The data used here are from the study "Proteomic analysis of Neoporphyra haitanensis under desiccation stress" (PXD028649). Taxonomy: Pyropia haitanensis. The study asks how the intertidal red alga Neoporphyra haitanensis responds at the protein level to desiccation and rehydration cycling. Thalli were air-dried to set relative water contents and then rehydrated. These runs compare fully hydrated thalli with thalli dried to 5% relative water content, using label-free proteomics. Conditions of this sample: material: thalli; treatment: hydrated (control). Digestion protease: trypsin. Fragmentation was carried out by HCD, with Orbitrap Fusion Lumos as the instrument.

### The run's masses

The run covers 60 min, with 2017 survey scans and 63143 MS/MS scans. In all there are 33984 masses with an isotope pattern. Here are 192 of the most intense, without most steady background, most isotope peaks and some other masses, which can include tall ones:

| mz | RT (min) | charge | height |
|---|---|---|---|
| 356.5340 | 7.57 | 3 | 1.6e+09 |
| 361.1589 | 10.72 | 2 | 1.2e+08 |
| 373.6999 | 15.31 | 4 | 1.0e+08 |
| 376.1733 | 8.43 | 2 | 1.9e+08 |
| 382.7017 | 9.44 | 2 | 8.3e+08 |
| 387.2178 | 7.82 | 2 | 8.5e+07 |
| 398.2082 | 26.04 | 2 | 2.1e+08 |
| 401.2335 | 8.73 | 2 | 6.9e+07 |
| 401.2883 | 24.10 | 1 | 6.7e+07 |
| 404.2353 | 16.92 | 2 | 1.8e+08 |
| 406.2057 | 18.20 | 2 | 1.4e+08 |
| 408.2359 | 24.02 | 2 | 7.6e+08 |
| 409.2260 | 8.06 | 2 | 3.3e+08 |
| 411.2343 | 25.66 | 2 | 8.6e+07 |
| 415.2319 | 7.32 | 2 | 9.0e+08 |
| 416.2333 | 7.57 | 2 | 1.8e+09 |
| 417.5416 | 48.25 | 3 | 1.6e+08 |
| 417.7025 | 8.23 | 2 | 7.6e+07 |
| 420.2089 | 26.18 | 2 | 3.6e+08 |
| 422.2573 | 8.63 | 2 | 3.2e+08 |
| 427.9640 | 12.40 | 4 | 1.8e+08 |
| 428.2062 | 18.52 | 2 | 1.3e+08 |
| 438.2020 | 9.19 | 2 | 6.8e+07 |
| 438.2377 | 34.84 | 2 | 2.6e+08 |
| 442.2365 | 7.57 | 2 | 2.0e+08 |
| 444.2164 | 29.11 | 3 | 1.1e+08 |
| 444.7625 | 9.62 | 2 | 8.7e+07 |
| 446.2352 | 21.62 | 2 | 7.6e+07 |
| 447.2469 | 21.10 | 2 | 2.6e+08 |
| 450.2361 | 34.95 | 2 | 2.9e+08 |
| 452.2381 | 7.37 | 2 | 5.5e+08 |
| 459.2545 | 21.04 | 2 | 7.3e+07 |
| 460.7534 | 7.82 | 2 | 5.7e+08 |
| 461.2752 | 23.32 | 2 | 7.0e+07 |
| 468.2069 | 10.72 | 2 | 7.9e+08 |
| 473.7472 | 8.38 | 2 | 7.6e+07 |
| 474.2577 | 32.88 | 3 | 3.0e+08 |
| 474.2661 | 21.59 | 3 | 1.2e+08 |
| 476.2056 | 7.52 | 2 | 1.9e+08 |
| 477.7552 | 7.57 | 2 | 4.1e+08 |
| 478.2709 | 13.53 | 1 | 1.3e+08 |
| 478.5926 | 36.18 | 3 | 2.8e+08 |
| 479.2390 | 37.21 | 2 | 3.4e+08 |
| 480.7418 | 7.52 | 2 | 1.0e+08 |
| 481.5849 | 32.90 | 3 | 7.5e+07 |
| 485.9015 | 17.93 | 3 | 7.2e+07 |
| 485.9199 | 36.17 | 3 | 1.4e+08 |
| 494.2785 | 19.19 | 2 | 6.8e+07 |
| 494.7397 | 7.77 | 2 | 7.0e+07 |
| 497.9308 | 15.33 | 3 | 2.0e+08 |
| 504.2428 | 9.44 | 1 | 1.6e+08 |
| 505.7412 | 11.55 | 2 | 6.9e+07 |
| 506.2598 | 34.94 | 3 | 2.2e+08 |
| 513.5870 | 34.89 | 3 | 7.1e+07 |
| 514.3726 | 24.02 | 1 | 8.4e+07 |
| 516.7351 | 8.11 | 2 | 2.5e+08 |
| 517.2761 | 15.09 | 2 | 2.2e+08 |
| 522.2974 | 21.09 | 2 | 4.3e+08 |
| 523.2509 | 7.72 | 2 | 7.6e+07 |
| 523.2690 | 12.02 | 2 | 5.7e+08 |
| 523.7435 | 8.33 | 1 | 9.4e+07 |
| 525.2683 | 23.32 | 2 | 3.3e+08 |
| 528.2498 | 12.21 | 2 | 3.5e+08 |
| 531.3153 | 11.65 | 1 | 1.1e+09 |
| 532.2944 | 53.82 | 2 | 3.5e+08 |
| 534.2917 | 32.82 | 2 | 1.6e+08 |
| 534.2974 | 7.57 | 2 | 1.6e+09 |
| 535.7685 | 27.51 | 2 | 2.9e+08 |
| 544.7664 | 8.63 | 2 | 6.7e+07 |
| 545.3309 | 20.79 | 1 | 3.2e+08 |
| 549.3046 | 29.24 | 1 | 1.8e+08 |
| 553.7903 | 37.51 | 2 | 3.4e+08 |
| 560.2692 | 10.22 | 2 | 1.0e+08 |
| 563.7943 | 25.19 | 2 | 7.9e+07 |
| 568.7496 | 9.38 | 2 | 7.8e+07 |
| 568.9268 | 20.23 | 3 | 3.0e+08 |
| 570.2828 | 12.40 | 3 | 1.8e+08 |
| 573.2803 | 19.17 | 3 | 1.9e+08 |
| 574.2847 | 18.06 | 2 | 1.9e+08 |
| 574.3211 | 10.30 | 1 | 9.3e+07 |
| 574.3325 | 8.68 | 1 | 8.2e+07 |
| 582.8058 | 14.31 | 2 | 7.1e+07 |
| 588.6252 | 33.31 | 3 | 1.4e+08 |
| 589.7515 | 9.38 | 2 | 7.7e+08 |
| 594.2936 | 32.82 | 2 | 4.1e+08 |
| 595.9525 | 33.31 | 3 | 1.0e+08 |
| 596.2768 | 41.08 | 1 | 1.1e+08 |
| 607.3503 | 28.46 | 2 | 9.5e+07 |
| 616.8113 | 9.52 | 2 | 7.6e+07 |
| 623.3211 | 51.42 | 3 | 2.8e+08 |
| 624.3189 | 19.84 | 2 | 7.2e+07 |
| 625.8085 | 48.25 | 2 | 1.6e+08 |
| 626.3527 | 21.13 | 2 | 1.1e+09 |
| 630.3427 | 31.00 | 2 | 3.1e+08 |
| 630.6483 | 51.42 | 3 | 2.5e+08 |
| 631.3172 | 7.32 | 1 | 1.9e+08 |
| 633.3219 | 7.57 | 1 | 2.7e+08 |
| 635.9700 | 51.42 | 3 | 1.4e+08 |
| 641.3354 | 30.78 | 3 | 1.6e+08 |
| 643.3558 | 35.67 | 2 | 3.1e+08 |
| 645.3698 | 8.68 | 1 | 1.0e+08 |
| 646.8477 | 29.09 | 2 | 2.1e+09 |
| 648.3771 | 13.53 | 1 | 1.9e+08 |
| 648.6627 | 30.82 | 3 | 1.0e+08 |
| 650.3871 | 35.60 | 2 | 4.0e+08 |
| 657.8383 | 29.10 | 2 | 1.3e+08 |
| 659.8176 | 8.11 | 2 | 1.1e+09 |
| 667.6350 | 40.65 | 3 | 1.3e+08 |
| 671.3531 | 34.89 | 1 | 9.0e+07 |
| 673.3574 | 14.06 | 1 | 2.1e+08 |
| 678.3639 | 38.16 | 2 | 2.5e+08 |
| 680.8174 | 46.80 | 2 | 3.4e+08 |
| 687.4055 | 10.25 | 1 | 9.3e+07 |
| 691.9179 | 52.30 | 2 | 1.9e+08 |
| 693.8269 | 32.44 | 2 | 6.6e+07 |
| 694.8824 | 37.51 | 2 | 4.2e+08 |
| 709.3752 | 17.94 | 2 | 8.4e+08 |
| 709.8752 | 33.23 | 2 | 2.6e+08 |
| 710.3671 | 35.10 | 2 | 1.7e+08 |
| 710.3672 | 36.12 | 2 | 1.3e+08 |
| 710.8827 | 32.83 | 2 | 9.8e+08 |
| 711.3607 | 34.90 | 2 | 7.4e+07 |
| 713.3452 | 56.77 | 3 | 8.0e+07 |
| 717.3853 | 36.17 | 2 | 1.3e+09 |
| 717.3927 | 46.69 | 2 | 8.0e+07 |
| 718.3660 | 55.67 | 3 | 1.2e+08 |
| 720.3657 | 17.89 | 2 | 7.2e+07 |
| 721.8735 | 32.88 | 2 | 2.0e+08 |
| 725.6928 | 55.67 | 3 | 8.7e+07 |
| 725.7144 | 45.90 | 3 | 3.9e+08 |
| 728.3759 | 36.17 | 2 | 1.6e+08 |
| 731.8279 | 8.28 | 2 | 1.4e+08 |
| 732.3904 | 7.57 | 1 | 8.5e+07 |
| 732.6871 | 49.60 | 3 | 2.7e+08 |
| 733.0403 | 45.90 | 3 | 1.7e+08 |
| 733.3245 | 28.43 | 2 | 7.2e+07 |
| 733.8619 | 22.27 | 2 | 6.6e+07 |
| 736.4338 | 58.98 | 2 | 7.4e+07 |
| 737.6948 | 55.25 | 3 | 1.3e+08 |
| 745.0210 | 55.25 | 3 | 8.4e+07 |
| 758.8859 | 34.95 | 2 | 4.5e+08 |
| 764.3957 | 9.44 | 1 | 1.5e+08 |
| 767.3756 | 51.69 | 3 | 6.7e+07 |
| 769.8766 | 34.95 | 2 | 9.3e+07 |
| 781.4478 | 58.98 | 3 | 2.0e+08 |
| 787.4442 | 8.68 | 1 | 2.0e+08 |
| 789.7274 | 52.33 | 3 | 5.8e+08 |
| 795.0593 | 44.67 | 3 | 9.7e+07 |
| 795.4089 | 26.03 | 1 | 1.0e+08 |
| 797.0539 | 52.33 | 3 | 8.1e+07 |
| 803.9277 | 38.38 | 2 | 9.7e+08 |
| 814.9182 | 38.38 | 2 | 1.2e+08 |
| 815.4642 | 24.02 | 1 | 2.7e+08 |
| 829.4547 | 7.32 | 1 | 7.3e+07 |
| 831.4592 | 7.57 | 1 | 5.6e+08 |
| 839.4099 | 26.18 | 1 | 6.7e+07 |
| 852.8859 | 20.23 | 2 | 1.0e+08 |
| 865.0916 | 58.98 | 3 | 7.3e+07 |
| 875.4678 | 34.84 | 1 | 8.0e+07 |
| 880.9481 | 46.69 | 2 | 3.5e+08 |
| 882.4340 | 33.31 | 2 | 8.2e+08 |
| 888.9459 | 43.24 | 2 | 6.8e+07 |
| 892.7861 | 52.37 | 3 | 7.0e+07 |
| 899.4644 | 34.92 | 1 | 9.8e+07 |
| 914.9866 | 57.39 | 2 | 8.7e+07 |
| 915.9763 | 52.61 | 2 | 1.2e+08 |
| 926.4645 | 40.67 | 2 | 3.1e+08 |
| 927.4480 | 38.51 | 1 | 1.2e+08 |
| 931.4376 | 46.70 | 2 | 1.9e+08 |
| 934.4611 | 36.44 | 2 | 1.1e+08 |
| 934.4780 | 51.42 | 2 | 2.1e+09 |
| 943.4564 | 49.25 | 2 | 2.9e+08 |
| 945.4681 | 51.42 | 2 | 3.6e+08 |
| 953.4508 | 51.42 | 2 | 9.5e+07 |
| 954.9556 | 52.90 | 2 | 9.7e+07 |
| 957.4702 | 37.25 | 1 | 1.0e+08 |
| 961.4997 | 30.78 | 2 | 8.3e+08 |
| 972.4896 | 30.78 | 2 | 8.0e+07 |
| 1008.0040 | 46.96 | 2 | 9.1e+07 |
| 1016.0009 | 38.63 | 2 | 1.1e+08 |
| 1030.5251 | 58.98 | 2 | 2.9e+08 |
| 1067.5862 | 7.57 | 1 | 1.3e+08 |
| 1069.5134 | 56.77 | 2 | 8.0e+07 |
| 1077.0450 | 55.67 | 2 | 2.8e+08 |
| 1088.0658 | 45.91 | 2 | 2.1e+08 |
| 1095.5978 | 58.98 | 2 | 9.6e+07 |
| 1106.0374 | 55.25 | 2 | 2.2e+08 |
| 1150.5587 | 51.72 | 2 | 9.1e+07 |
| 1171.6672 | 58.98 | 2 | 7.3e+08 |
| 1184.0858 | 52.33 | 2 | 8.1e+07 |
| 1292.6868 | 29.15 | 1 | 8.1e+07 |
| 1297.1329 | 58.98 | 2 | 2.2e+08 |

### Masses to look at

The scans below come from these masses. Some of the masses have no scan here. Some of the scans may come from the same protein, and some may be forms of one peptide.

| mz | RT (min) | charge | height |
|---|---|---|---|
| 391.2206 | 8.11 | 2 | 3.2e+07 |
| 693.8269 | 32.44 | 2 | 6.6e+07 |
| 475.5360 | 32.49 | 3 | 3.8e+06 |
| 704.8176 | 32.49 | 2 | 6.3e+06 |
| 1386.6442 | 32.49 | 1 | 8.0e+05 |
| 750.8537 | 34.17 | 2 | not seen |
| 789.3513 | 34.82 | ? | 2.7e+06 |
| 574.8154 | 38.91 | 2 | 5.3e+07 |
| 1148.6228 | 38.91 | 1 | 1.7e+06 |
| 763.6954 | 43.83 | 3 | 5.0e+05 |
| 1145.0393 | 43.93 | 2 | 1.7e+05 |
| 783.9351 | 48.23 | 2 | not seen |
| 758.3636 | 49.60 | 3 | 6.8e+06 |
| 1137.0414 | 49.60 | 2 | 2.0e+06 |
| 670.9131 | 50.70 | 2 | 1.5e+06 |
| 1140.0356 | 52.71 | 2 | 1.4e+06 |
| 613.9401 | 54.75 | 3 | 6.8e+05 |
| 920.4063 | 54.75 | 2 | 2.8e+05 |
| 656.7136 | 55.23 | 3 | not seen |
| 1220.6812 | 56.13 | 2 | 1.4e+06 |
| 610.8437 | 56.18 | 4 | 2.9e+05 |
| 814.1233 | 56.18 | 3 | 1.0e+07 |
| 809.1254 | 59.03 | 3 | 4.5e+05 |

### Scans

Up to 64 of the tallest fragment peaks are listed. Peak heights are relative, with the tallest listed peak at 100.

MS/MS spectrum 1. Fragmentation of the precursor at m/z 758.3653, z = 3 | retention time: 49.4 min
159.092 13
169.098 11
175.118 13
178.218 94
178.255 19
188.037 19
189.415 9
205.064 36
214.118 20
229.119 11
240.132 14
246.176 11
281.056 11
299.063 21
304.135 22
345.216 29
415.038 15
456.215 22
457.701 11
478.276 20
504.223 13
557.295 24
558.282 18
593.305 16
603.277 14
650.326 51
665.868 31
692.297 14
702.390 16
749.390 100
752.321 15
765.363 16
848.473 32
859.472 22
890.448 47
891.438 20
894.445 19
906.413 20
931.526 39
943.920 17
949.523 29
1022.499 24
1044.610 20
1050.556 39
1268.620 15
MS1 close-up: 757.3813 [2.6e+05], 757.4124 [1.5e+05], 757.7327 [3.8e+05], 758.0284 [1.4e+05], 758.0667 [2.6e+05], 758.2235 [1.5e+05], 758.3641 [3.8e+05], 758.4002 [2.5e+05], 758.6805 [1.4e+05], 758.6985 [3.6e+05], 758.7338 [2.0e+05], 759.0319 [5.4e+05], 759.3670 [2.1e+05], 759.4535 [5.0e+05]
Ranked matches:
1. GM[+15.9949]VESTAVDVSMTTVVGDTMVK - 0.90
Source protein: Uncharacterized protein (I4F81_009581, A0ACC3CAQ7, Pyropia yezoensis)
Explained peaks: 205.064 = b2, 246.176 = y2, 304.135 = b3, 456.215 = b5-CH4SO, 478.276 = y4, 593.305 = y5, 650.326 = y6, 692.297 = b7, 749.390 = y7, 848.473 = y8, 949.523 = y9, 1050.556 = y10, 1268.620 = y12

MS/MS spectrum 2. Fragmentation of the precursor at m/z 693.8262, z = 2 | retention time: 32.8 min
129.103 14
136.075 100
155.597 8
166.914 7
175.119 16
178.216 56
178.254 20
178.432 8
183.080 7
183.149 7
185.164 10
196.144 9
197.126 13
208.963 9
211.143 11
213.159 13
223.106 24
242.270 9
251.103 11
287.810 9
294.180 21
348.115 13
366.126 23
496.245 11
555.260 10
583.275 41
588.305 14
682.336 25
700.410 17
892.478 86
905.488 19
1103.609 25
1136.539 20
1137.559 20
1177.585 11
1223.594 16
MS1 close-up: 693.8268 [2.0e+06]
Ranked matches:
1. YSDEPLVSSDFK - 0.99
Source protein: Uncharacterized protein (I4F81_009581, A0ACC3CAQ7, Pyropia yezoensis)
Explained peaks: 129.103 = y1-H2O, 136.075 = imm(Y), 183.149 = int(PL-CO), 185.164 = int(LV-CO), 211.143 = int(PL), 213.159 = int(LV), 223.106 = a2, 251.103 = b2, 294.180 = y2, 348.115 = b3-H2O, 366.126 = b3, 496.245 = y4, 583.275 = y5, 682.336 = y6, 892.478 = y8, 1136.539 = y10, 1223.594 = y11

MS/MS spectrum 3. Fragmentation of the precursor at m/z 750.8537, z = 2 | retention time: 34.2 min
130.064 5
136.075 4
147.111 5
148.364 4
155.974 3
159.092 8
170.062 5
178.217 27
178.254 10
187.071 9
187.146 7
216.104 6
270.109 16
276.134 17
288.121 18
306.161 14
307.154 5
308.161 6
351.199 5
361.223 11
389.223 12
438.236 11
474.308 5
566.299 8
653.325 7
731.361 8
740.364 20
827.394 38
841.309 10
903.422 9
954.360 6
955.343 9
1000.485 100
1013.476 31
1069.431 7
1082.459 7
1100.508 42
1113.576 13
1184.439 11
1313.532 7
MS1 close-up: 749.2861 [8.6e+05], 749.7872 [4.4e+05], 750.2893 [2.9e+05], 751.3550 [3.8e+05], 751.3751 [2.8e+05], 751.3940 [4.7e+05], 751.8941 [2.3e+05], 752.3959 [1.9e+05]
Ranked matches:
1. GETLSWSSSGASGFK - 0.99
Source protein: Small ribosomal subunit protein uS11c (rps11, M9PRS5, Pyropia haitanensis)
Explained peaks: 147.111 = y1, 159.092 = imm(W), 187.071 = b2, 270.109 = b3-H2O, 288.121 = b3, 351.199 = y3, 438.236 = y4, 566.299 = y6, 653.325 = y7, 740.364 = y8, 827.394 = y9, 1013.476 = y10, 1100.508 = y11

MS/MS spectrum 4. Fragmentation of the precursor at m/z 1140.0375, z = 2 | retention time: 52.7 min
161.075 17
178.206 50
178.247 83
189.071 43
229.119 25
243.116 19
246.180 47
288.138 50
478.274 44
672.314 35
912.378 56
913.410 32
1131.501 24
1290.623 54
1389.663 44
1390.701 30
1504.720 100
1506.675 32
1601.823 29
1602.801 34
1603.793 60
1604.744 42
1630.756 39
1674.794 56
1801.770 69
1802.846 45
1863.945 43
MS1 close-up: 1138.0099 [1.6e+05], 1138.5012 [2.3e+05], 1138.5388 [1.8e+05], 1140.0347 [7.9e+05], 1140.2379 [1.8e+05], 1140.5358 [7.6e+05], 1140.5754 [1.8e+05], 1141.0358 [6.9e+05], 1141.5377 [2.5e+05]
Ranked matches:
1. GMVESTAVDVSMTTVVGDTMVK, carrying a sodium ion in place of a proton (+21.982 Da) at an undetermined site - 0.40
Source protein: Uncharacterized protein (I4F81_009581, A0ACC3CAQ7, Pyropia yezoensis), if the peptide is right
Explained peaks: 161.075 = a2, 189.071 = b2, 229.119 = int(VE), 246.180 = y2, 288.138 = b3, 478.274 = y4, 672.314 = y6, 1131.501 = parent-NH3²⁺, 1290.623 = y12, 1389.663 = y13, 1504.720 = y14, 1603.793 = y15, 1674.794 = y16, 1801.770 = b18

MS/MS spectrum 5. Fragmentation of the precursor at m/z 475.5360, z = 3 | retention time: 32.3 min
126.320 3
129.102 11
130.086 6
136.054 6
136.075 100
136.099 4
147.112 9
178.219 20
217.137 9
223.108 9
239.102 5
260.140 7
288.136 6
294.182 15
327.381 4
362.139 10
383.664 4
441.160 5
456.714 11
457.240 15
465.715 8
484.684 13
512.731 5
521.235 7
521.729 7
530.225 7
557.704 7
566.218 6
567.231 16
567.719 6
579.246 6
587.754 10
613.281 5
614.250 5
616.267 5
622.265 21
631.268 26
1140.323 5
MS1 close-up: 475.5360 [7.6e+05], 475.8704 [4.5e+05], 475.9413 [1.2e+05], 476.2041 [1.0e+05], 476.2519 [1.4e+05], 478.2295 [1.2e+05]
Ranked matches:
1. YSDEPLVSSDFK, carrying a calcium ion in place of two protons (+37.947 Da) at an undetermined site - 0.40
Source protein: Uncharacterized protein (I4F81_009581, A0ACC3CAQ7, Pyropia yezoensis), if the peptide is right
Explained peaks: 129.102 = y1-H2O, 130.086 = y1-NH3, 136.075 = imm(Y), 147.112 = y1, 223.108 = a2, 294.182 = y2, 456.714 = y8-H2O²⁺, 465.715 = y8²⁺, 521.235 = y9-H2O²⁺, 521.729 = y9-NH3²⁺, 579.246 = y10-NH3²⁺, 587.754 = y10²⁺, 622.265 = y11-H2O²⁺, 631.268 = y11²⁺

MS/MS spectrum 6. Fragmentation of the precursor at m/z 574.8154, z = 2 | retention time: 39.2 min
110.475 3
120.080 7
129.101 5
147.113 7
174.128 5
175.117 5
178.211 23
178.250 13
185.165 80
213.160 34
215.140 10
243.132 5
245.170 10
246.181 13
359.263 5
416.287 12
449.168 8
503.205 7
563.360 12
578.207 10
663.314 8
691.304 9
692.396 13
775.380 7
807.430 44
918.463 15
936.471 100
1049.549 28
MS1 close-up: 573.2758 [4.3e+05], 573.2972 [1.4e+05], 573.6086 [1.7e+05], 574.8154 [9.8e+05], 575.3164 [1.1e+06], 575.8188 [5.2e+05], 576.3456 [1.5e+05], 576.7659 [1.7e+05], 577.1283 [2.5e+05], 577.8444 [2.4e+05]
Ranked matches:
1. VLEDEFGIVK - 0.99
Source protein: Uncharacterized protein (I4F81_009581, A0ACC3CAQ7, Pyropia yezoensis)
Explained peaks: 120.080 = imm(F), 129.101 = y1-H2O, 147.113 = y1, 185.165 = a2, 213.160 = b2, 215.140 = int(LE-CO), 243.132 = int(LE), 246.181 = y2, 359.263 = y3, 416.287 = y4, 449.168 = int(DEFG), 563.360 = y5, 692.396 = y6, 807.430 = y7, 918.463 = y8-H2O, 936.471 = y8, 1049.549 = y9

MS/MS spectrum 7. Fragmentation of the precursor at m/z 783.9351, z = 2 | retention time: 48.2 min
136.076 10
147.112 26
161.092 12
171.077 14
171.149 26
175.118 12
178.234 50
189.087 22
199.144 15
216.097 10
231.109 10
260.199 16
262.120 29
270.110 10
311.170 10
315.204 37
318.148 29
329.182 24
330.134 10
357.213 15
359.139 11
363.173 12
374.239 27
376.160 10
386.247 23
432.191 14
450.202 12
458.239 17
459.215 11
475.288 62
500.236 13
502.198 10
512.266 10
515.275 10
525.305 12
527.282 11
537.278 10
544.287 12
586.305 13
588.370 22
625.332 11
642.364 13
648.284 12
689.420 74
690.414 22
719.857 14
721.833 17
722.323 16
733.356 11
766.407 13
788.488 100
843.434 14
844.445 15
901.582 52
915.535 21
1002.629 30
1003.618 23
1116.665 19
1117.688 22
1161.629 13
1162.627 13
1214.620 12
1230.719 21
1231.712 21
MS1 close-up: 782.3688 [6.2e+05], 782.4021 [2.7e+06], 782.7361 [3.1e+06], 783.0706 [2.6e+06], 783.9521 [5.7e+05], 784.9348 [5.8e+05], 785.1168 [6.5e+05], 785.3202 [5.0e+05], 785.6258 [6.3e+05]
Ranked matches:
1. STFNNTIVTITNLK as its M+1 isotope - 0.99
Source protein: Small ribosomal subunit protein uS11c (rps11, M9PRS5, Pyropia haitanensis)
Explained peaks: 147.112 = y1, 161.092 = a2, 171.077 = b2-H2O, 189.087 = b2, 216.097 = int(NT), 260.199 = y2, 262.120 = int(FN), 311.170 = int(NTI-H2O), 318.148 = b3-H2O, 329.182 = int(NTI), 357.213 = y3-NH3, 374.239 = y3, 376.160 = int(FNN), 432.191 = b4-H2O, 450.202 = b4, 475.288 = y4, 588.370 = y5, 689.420 = y6, 788.488 = y7, 901.582 = y8, 1002.629 = y9, 1116.665 = y10, 1230.719 = y11, 1231.712 = y11 13C

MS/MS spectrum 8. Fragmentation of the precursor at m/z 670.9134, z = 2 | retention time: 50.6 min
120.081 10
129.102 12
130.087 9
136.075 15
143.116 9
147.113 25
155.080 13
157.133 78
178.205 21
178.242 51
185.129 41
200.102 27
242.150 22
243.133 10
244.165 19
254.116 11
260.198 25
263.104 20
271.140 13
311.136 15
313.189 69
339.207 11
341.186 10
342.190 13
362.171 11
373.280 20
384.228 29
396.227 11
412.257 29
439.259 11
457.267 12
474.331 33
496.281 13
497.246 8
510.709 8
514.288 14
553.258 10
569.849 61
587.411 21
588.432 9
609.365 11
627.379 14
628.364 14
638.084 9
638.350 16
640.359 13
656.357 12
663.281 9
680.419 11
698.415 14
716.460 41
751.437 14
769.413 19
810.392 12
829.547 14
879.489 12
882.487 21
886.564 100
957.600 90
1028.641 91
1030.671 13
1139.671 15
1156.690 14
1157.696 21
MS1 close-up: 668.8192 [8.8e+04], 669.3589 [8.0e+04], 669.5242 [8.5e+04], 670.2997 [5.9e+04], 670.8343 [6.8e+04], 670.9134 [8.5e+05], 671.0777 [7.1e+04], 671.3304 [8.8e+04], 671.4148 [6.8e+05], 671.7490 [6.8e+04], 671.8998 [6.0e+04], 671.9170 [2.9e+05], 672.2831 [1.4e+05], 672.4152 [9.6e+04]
Ranked matches:
1. ALQAAGLEITLIK - 0.99
Source protein: Small ribosomal subunit protein uS11c (rps11, M9PRS5, Pyropia haitanensis)
Explained peaks: 129.102 = y1-H2O, 130.087 = y1-NH3, 147.113 = y1, 157.133 = a2, 185.129 = b2, 200.102 = int(QA), 242.150 = int(LQ), 243.133 = int(LE), 260.198 = y2, 271.140 = int(QAA), 313.189 = b3, 373.280 = y3, 384.228 = b4, 457.267 = int(LEIT), 474.331 = y4, 569.849 = y11-H2O²⁺, 587.411 = y5, 716.460 = y6, 829.547 = y7, 886.564 = y8, 957.600 = y9, 1028.641 = y10, 1139.671 = y11-NH3, 1156.690 = y11

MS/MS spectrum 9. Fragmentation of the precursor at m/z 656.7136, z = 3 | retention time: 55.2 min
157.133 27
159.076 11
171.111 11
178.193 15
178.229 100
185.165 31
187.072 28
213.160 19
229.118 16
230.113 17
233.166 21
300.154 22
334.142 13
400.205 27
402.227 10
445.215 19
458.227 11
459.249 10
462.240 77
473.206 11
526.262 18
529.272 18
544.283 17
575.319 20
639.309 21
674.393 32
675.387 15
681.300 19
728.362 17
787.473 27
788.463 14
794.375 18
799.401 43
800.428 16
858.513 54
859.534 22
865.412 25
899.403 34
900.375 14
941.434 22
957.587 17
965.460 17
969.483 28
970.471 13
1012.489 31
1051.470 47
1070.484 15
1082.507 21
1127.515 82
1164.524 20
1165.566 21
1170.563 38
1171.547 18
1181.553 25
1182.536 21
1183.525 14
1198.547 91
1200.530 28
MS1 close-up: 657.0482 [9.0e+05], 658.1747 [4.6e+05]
Ranked matches:
1. IVPTTTGAAQAVALVIPSMK - 0.90
Source protein: Uncharacterized protein (I4F81_009581, A0ACC3CAQ7, Pyropia yezoensis)
Explained peaks: 185.165 = a2, 213.160 = b2, 445.215 = y4-NH3, 462.240 = y4, 575.319 = y5, 674.393 = y6, 787.473 = y7, 858.513 = y8, 957.587 = y9

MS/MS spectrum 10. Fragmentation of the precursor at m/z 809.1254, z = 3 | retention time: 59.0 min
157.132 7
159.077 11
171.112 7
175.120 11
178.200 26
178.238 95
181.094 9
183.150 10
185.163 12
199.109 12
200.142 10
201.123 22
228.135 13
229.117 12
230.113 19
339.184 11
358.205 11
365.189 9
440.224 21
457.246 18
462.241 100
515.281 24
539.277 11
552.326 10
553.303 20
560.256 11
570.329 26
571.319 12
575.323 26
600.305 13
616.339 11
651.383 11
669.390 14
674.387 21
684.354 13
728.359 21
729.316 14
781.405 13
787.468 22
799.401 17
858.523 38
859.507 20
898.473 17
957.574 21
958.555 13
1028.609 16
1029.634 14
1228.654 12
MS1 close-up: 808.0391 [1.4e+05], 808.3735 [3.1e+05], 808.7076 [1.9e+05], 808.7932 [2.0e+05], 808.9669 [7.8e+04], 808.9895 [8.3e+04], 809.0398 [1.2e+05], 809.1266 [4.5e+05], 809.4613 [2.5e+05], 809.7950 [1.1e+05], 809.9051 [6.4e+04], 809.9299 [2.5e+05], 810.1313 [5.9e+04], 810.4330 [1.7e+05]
Ranked matches:
1. SAALNIVPTTTGAAQAVALVIPSMK as its M+1 isotope - 0.99
Source protein: Uncharacterized protein (I4F81_009581, A0ACC3CAQ7, Pyropia yezoensis)
Explained peaks: 159.077 = b2, 171.112 = int(AV), 199.109 = int(PT), 200.142 = int(LN-CO), 228.135 = int(LN), 230.113 = b3, 365.189 = y3, 457.246 = b5, 462.241 = y4, 553.303 = b6-NH3, 570.329 = b6, 575.323 = y5, 651.383 = b7-H2O, 669.390 = b7, 674.387 = y6, 787.468 = y7, 858.523 = y8, 957.574 = y9, 1028.609 = y10

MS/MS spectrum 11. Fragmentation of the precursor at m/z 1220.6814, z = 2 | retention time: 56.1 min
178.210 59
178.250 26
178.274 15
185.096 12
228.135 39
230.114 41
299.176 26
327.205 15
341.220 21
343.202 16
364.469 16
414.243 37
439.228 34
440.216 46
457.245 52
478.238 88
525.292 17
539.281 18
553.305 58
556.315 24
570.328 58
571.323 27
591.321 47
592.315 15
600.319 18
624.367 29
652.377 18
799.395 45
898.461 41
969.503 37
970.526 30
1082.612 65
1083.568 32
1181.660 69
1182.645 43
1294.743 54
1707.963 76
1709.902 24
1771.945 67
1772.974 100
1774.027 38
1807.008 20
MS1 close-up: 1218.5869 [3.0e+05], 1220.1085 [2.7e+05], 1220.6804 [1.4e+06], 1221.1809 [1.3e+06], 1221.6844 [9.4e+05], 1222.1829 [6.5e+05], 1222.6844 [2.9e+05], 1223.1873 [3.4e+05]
Ranked matches:
1. SAALNIVPTTTGAAQAVALVIPSM[+15.9949]K - 0.90
Source protein: Uncharacterized protein (I4F81_009581, A0ACC3CAQ7, Pyropia yezoensis)
Explained peaks: 230.114 = b3, 299.176 = int(ALN), 327.205 = int(NIV), 341.220 = int(LNI), 343.202 = b4, 439.228 = b5-H2O, 440.216 = b5-NH3, 457.245 = b5, 478.238 = y4, 553.305 = b6-NH3, 570.328 = b6, 591.321 = y5, 652.377 = b7-NH3, 1771.945 = y18

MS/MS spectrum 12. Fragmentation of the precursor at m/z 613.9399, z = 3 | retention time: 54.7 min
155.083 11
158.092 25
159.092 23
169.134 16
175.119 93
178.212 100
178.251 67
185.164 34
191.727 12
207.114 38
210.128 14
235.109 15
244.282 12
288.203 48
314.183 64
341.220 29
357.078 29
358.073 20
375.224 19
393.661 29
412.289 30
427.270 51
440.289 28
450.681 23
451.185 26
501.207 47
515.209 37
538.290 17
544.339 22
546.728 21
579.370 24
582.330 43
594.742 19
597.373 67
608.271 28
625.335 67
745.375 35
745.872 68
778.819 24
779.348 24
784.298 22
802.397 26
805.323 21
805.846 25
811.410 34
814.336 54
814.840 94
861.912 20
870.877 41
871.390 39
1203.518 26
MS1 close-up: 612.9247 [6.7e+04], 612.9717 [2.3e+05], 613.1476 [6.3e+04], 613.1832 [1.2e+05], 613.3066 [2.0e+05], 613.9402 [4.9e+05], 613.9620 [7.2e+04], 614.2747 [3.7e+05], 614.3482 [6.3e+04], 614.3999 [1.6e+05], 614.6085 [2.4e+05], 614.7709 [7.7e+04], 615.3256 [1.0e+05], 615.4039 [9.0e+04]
Ranked matches:
1. VLAWYDNEWSYSLR with a calcium ion in place of two protons (+37.947 Da); the site is not settled - 0.90
Source protein: Uncharacterized protein (I4F81_009581, A0ACC3CAQ7, Pyropia yezoensis)
Explained peaks: 158.092 = y1-NH3, 159.092 = imm(W), 175.119 = y1, 185.164 = a2, 288.203 = y2, 538.290 = y4, 608.271 = parent-NH3³⁺, 625.335 = y5, 778.819 = y11²⁺, 805.323 = y12-H2O²⁺, 811.410 = y6, 814.336 = y12²⁺, 814.840 = y12²⁺ 13C, 870.877 = y13²⁺

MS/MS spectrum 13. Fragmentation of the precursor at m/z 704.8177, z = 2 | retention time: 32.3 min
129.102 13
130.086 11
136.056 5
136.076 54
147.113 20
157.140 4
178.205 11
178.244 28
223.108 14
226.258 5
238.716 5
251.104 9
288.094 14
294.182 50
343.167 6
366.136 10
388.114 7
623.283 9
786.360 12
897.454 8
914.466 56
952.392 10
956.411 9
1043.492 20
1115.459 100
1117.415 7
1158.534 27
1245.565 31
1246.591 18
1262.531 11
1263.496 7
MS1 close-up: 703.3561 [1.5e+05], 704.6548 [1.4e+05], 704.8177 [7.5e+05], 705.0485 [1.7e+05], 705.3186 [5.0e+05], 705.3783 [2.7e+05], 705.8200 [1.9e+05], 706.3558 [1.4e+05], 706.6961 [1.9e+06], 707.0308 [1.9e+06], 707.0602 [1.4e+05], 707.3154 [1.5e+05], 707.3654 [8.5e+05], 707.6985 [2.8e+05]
Against scan 2, the neutral mass is about 21.98 Da heavier. Recurring here: scan 2's b2, b3 and y2. Shifted by that mass: scan 2's y8 to 914.466, y10 to 1158.534, y11 to 1245.565.
Ranked matches:
1. YSDEPLVSSDFK with a sodium ion in place of a proton (+21.982 Da) (unlocalised) - 0.90
Source protein: Uncharacterized protein (I4F81_009581, A0ACC3CAQ7, Pyropia yezoensis)
Explained peaks: 129.102 = y1-H2O, 130.086 = y1-NH3, 136.076 = imm(Y), 147.113 = y1, 223.108 = a2, 251.104 = b2, 294.182 = y2, 366.136 = b3, 623.283 = y11²⁺, 786.360 = b7-H2O, 914.466 = y8, 1043.492 = y9, 1115.459 = b10, 1158.534 = y10, 1245.565 = y11, 1262.531 = b11

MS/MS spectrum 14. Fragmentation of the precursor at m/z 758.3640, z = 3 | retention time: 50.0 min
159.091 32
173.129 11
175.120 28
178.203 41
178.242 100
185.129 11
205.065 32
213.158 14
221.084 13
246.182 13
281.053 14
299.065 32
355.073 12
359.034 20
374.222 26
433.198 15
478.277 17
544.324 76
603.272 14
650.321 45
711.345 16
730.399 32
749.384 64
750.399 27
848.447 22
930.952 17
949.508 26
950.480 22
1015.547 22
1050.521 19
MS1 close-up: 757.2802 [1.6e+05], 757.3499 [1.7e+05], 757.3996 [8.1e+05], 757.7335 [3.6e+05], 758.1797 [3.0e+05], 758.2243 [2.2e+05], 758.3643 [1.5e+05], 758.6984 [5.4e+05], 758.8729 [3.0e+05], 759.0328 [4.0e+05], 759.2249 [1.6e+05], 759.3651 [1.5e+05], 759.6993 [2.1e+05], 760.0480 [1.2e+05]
Same precursor as scan 1. Shared peaks include that scan's b2, y2, y4, y6, y7 and y9.
Ranked matches:
1. GM[+15.9949]VESTAVDVSMTTVVGDTMVK - 0.85
2. GMVESTAVDVSM[+15.9949]TTVVGDTMVK - 0.05
Source protein: Uncharacterized protein (I4F81_009581, A0ACC3CAQ7, Pyropia yezoensis)
Explained peaks (best match): 205.065 = b2, 246.182 = y2, 478.277 = y4, 650.321 = y6, 749.384 = y7, 848.447 = y8, 949.508 = y9

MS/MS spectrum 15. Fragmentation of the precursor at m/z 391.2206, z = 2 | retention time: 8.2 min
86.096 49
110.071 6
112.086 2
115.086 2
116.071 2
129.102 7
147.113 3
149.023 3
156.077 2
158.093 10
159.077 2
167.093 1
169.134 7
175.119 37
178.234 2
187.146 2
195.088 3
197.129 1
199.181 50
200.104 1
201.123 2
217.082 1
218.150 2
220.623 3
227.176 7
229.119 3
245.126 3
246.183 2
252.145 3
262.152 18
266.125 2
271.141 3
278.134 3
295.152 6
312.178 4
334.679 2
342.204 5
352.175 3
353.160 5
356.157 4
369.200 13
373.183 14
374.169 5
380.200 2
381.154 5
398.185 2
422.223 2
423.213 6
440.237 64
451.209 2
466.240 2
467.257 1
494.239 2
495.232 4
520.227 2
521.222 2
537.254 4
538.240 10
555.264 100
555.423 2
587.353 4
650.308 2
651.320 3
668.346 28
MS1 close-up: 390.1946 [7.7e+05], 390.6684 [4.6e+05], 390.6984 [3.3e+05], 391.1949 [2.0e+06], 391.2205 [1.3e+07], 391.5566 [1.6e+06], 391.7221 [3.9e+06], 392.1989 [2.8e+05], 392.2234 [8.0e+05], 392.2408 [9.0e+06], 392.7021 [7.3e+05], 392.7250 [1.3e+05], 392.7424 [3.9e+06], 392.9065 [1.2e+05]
Ranked matches:
1. LLDAGHR - 0.99
Source protein: Uncharacterized protein (I4F81_009581, A0ACC3CAQ7, Pyropia yezoensis)
Explained peaks: 86.096 = imm(L/I), 110.071 = imm(H), 112.086 = imm(R-NH3), 158.093 = y1-NH3, 167.093 = int(GH-CO), 175.119 = y1, 195.088 = int(GH), 199.181 = a2, 201.123 = int(LD-CO), 220.623 = y4²⁺, 227.176 = b2, 229.119 = int(LD), 266.125 = int(AGH), 278.134 = y5²⁺, 295.152 = y2-NH3, 312.178 = y2, 334.679 = y6²⁺, 342.204 = b3, 352.175 = y3-NH3, 369.200 = y3, 381.154 = int(DAGH), 422.223 = y4-H2O, 423.213 = y4-NH3, 440.237 = y4, 537.254 = y5-H2O, 538.240 = y5-NH3, 555.264 = y5, 651.320 = y6-NH3, 668.346 = y6

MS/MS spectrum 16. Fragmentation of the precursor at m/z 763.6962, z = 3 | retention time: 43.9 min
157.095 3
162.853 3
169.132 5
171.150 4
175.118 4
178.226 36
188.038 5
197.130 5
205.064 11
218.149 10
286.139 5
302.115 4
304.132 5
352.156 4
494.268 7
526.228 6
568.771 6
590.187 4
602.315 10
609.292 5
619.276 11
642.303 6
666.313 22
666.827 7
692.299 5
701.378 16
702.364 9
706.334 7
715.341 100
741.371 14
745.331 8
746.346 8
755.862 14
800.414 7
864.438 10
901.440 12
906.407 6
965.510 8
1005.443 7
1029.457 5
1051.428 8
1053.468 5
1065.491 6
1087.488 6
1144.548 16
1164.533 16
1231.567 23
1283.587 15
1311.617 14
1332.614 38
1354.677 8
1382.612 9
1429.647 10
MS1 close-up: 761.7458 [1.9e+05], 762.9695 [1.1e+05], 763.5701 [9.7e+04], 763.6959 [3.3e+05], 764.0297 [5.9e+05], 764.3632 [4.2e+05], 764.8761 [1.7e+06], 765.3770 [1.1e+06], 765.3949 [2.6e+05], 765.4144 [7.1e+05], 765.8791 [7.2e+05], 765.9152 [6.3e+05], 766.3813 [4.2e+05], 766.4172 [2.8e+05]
Against scan 1, this peptide measures about 15.99 Da heavier. Recurring here: that scan's b2, b3 and b7. Moved by the same mass: that scan's y4 to 494.268, y5 to 609.292, y6 to 666.313, y9 to 965.510.
Ranked matches:
1. GM[+15.9949]VESTAVDVSMTTVVGDTM[+15.9949]VK - 0.90
Source protein: Uncharacterized protein (I4F81_009581, A0ACC3CAQ7, Pyropia yezoensis)
Explained peaks: 205.064 = b2, 304.132 = b3, 494.268 = y4, 602.315 = y6-CH4SO, 609.292 = y5, 666.313 = y6, 692.299 = b7, 701.378 = y7-CH4SO, 864.438 = y8, 965.510 = y9, 1005.443 = b10

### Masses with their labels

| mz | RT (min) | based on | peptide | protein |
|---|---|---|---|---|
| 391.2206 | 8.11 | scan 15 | LLDAGHR | Uncharacterized protein (A0ACC3CAQ7) |
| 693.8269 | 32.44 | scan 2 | YSDEPLVSSDFK | Uncharacterized protein (A0ACC3CAQ7) |
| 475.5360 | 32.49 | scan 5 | YSDEPLVSSDFK with a calcium ion in place of two protons (+37.947 Da); the site is not settled (only a guess) | Uncharacterized protein (A0ACC3CAQ7), if the peptide is right |
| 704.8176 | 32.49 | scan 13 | YSDEPLVSSDFK + a sodium ion in place of a proton (+21.982 Da) (site open) | Uncharacterized protein (A0ACC3CAQ7) |
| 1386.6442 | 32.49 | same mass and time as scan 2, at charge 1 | YSDEPLVSSDFK | Uncharacterized protein (A0ACC3CAQ7) |
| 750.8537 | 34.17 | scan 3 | GETLSWSSSGASGFK | rps11 |
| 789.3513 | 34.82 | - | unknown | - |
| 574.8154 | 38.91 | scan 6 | VLEDEFGIVK | Uncharacterized protein (A0ACC3CAQ7) |
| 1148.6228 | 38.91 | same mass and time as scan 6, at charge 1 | VLEDEFGIVK | Uncharacterized protein (A0ACC3CAQ7) |
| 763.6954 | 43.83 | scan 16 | GM[+15.9949]VESTAVDVSMTTVVGDTM[+15.9949]VK | Uncharacterized protein (A0ACC3CAQ7) |
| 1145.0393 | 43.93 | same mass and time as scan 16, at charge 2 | GM[+15.9949]VESTAVDVSMTTVVGDTM[+15.9949]VK | Uncharacterized protein (A0ACC3CAQ7) |
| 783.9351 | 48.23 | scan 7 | STFNNTIVTITNLK as its M+1 isotope | rps11 |
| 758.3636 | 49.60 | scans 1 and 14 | GM[+15.9949]VESTAVDVSMTTVVGDTMVK | Uncharacterized protein (A0ACC3CAQ7) |
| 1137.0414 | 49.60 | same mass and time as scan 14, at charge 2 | GM[+15.9949]VESTAVDVSMTTVVGDTMVK (site uncertain) | Uncharacterized protein (A0ACC3CAQ7) |
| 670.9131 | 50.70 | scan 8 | ALQAAGLEITLIK | rps11 |
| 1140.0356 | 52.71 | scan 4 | GMVESTAVDVSMTTVVGDTMVK + a sodium ion in place of a proton (+21.982 Da) (site open) (only a guess) | Uncharacterized protein (A0ACC3CAQ7), if the peptide is right |
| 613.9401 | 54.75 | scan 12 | VLAWYDNEWSYSLR and a calcium ion in place of two protons (+37.947 Da), position not fixed by the fragments | Uncharacterized protein (A0ACC3CAQ7) |
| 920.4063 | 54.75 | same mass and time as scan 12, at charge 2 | VLAWYDNEWSYSLR and a calcium ion in place of two protons (+37.947 Da), position not fixed by the fragments | Uncharacterized protein (A0ACC3CAQ7) |
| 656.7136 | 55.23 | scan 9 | IVPTTTGAAQAVALVIPSMK | Uncharacterized protein (A0ACC3CAQ7) |
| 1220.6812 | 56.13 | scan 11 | SAALNIVPTTTGAAQAVALVIPSM[+15.9949]K | Uncharacterized protein (A0ACC3CAQ7) |
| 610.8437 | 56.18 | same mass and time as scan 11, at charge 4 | SAALNIVPTTTGAAQAVALVIPSM[+15.9949]K | Uncharacterized protein (A0ACC3CAQ7) |
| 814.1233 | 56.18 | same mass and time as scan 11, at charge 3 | SAALNIVPTTTGAAQAVALVIPSM[+15.9949]K | Uncharacterized protein (A0ACC3CAQ7) |
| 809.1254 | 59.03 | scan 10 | SAALNIVPTTTGAAQAVALVIPSMK as its M+1 isotope | Uncharacterized protein (A0ACC3CAQ7) |

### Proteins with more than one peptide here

- Scans 1, 2, 6, 9, 10, 11, 12, 13, 14, 15 and 16: 7 peptides of Uncharacterized protein (I4F81_009581, A0ACC3CAQ7, Pyropia yezoensis). These scans cover residues 238-247, 262-268, 275-299 and 350-397 of its 410 residues. Scans 4 and 5 may belong here too.
- Scans 3, 7 and 8: 3 peptides of Small ribosomal subunit protein uS11c (rps11, M9PRS5, Pyropia haitanensis). These scans cover residues 26-54 and 100-112 of its 130 residues.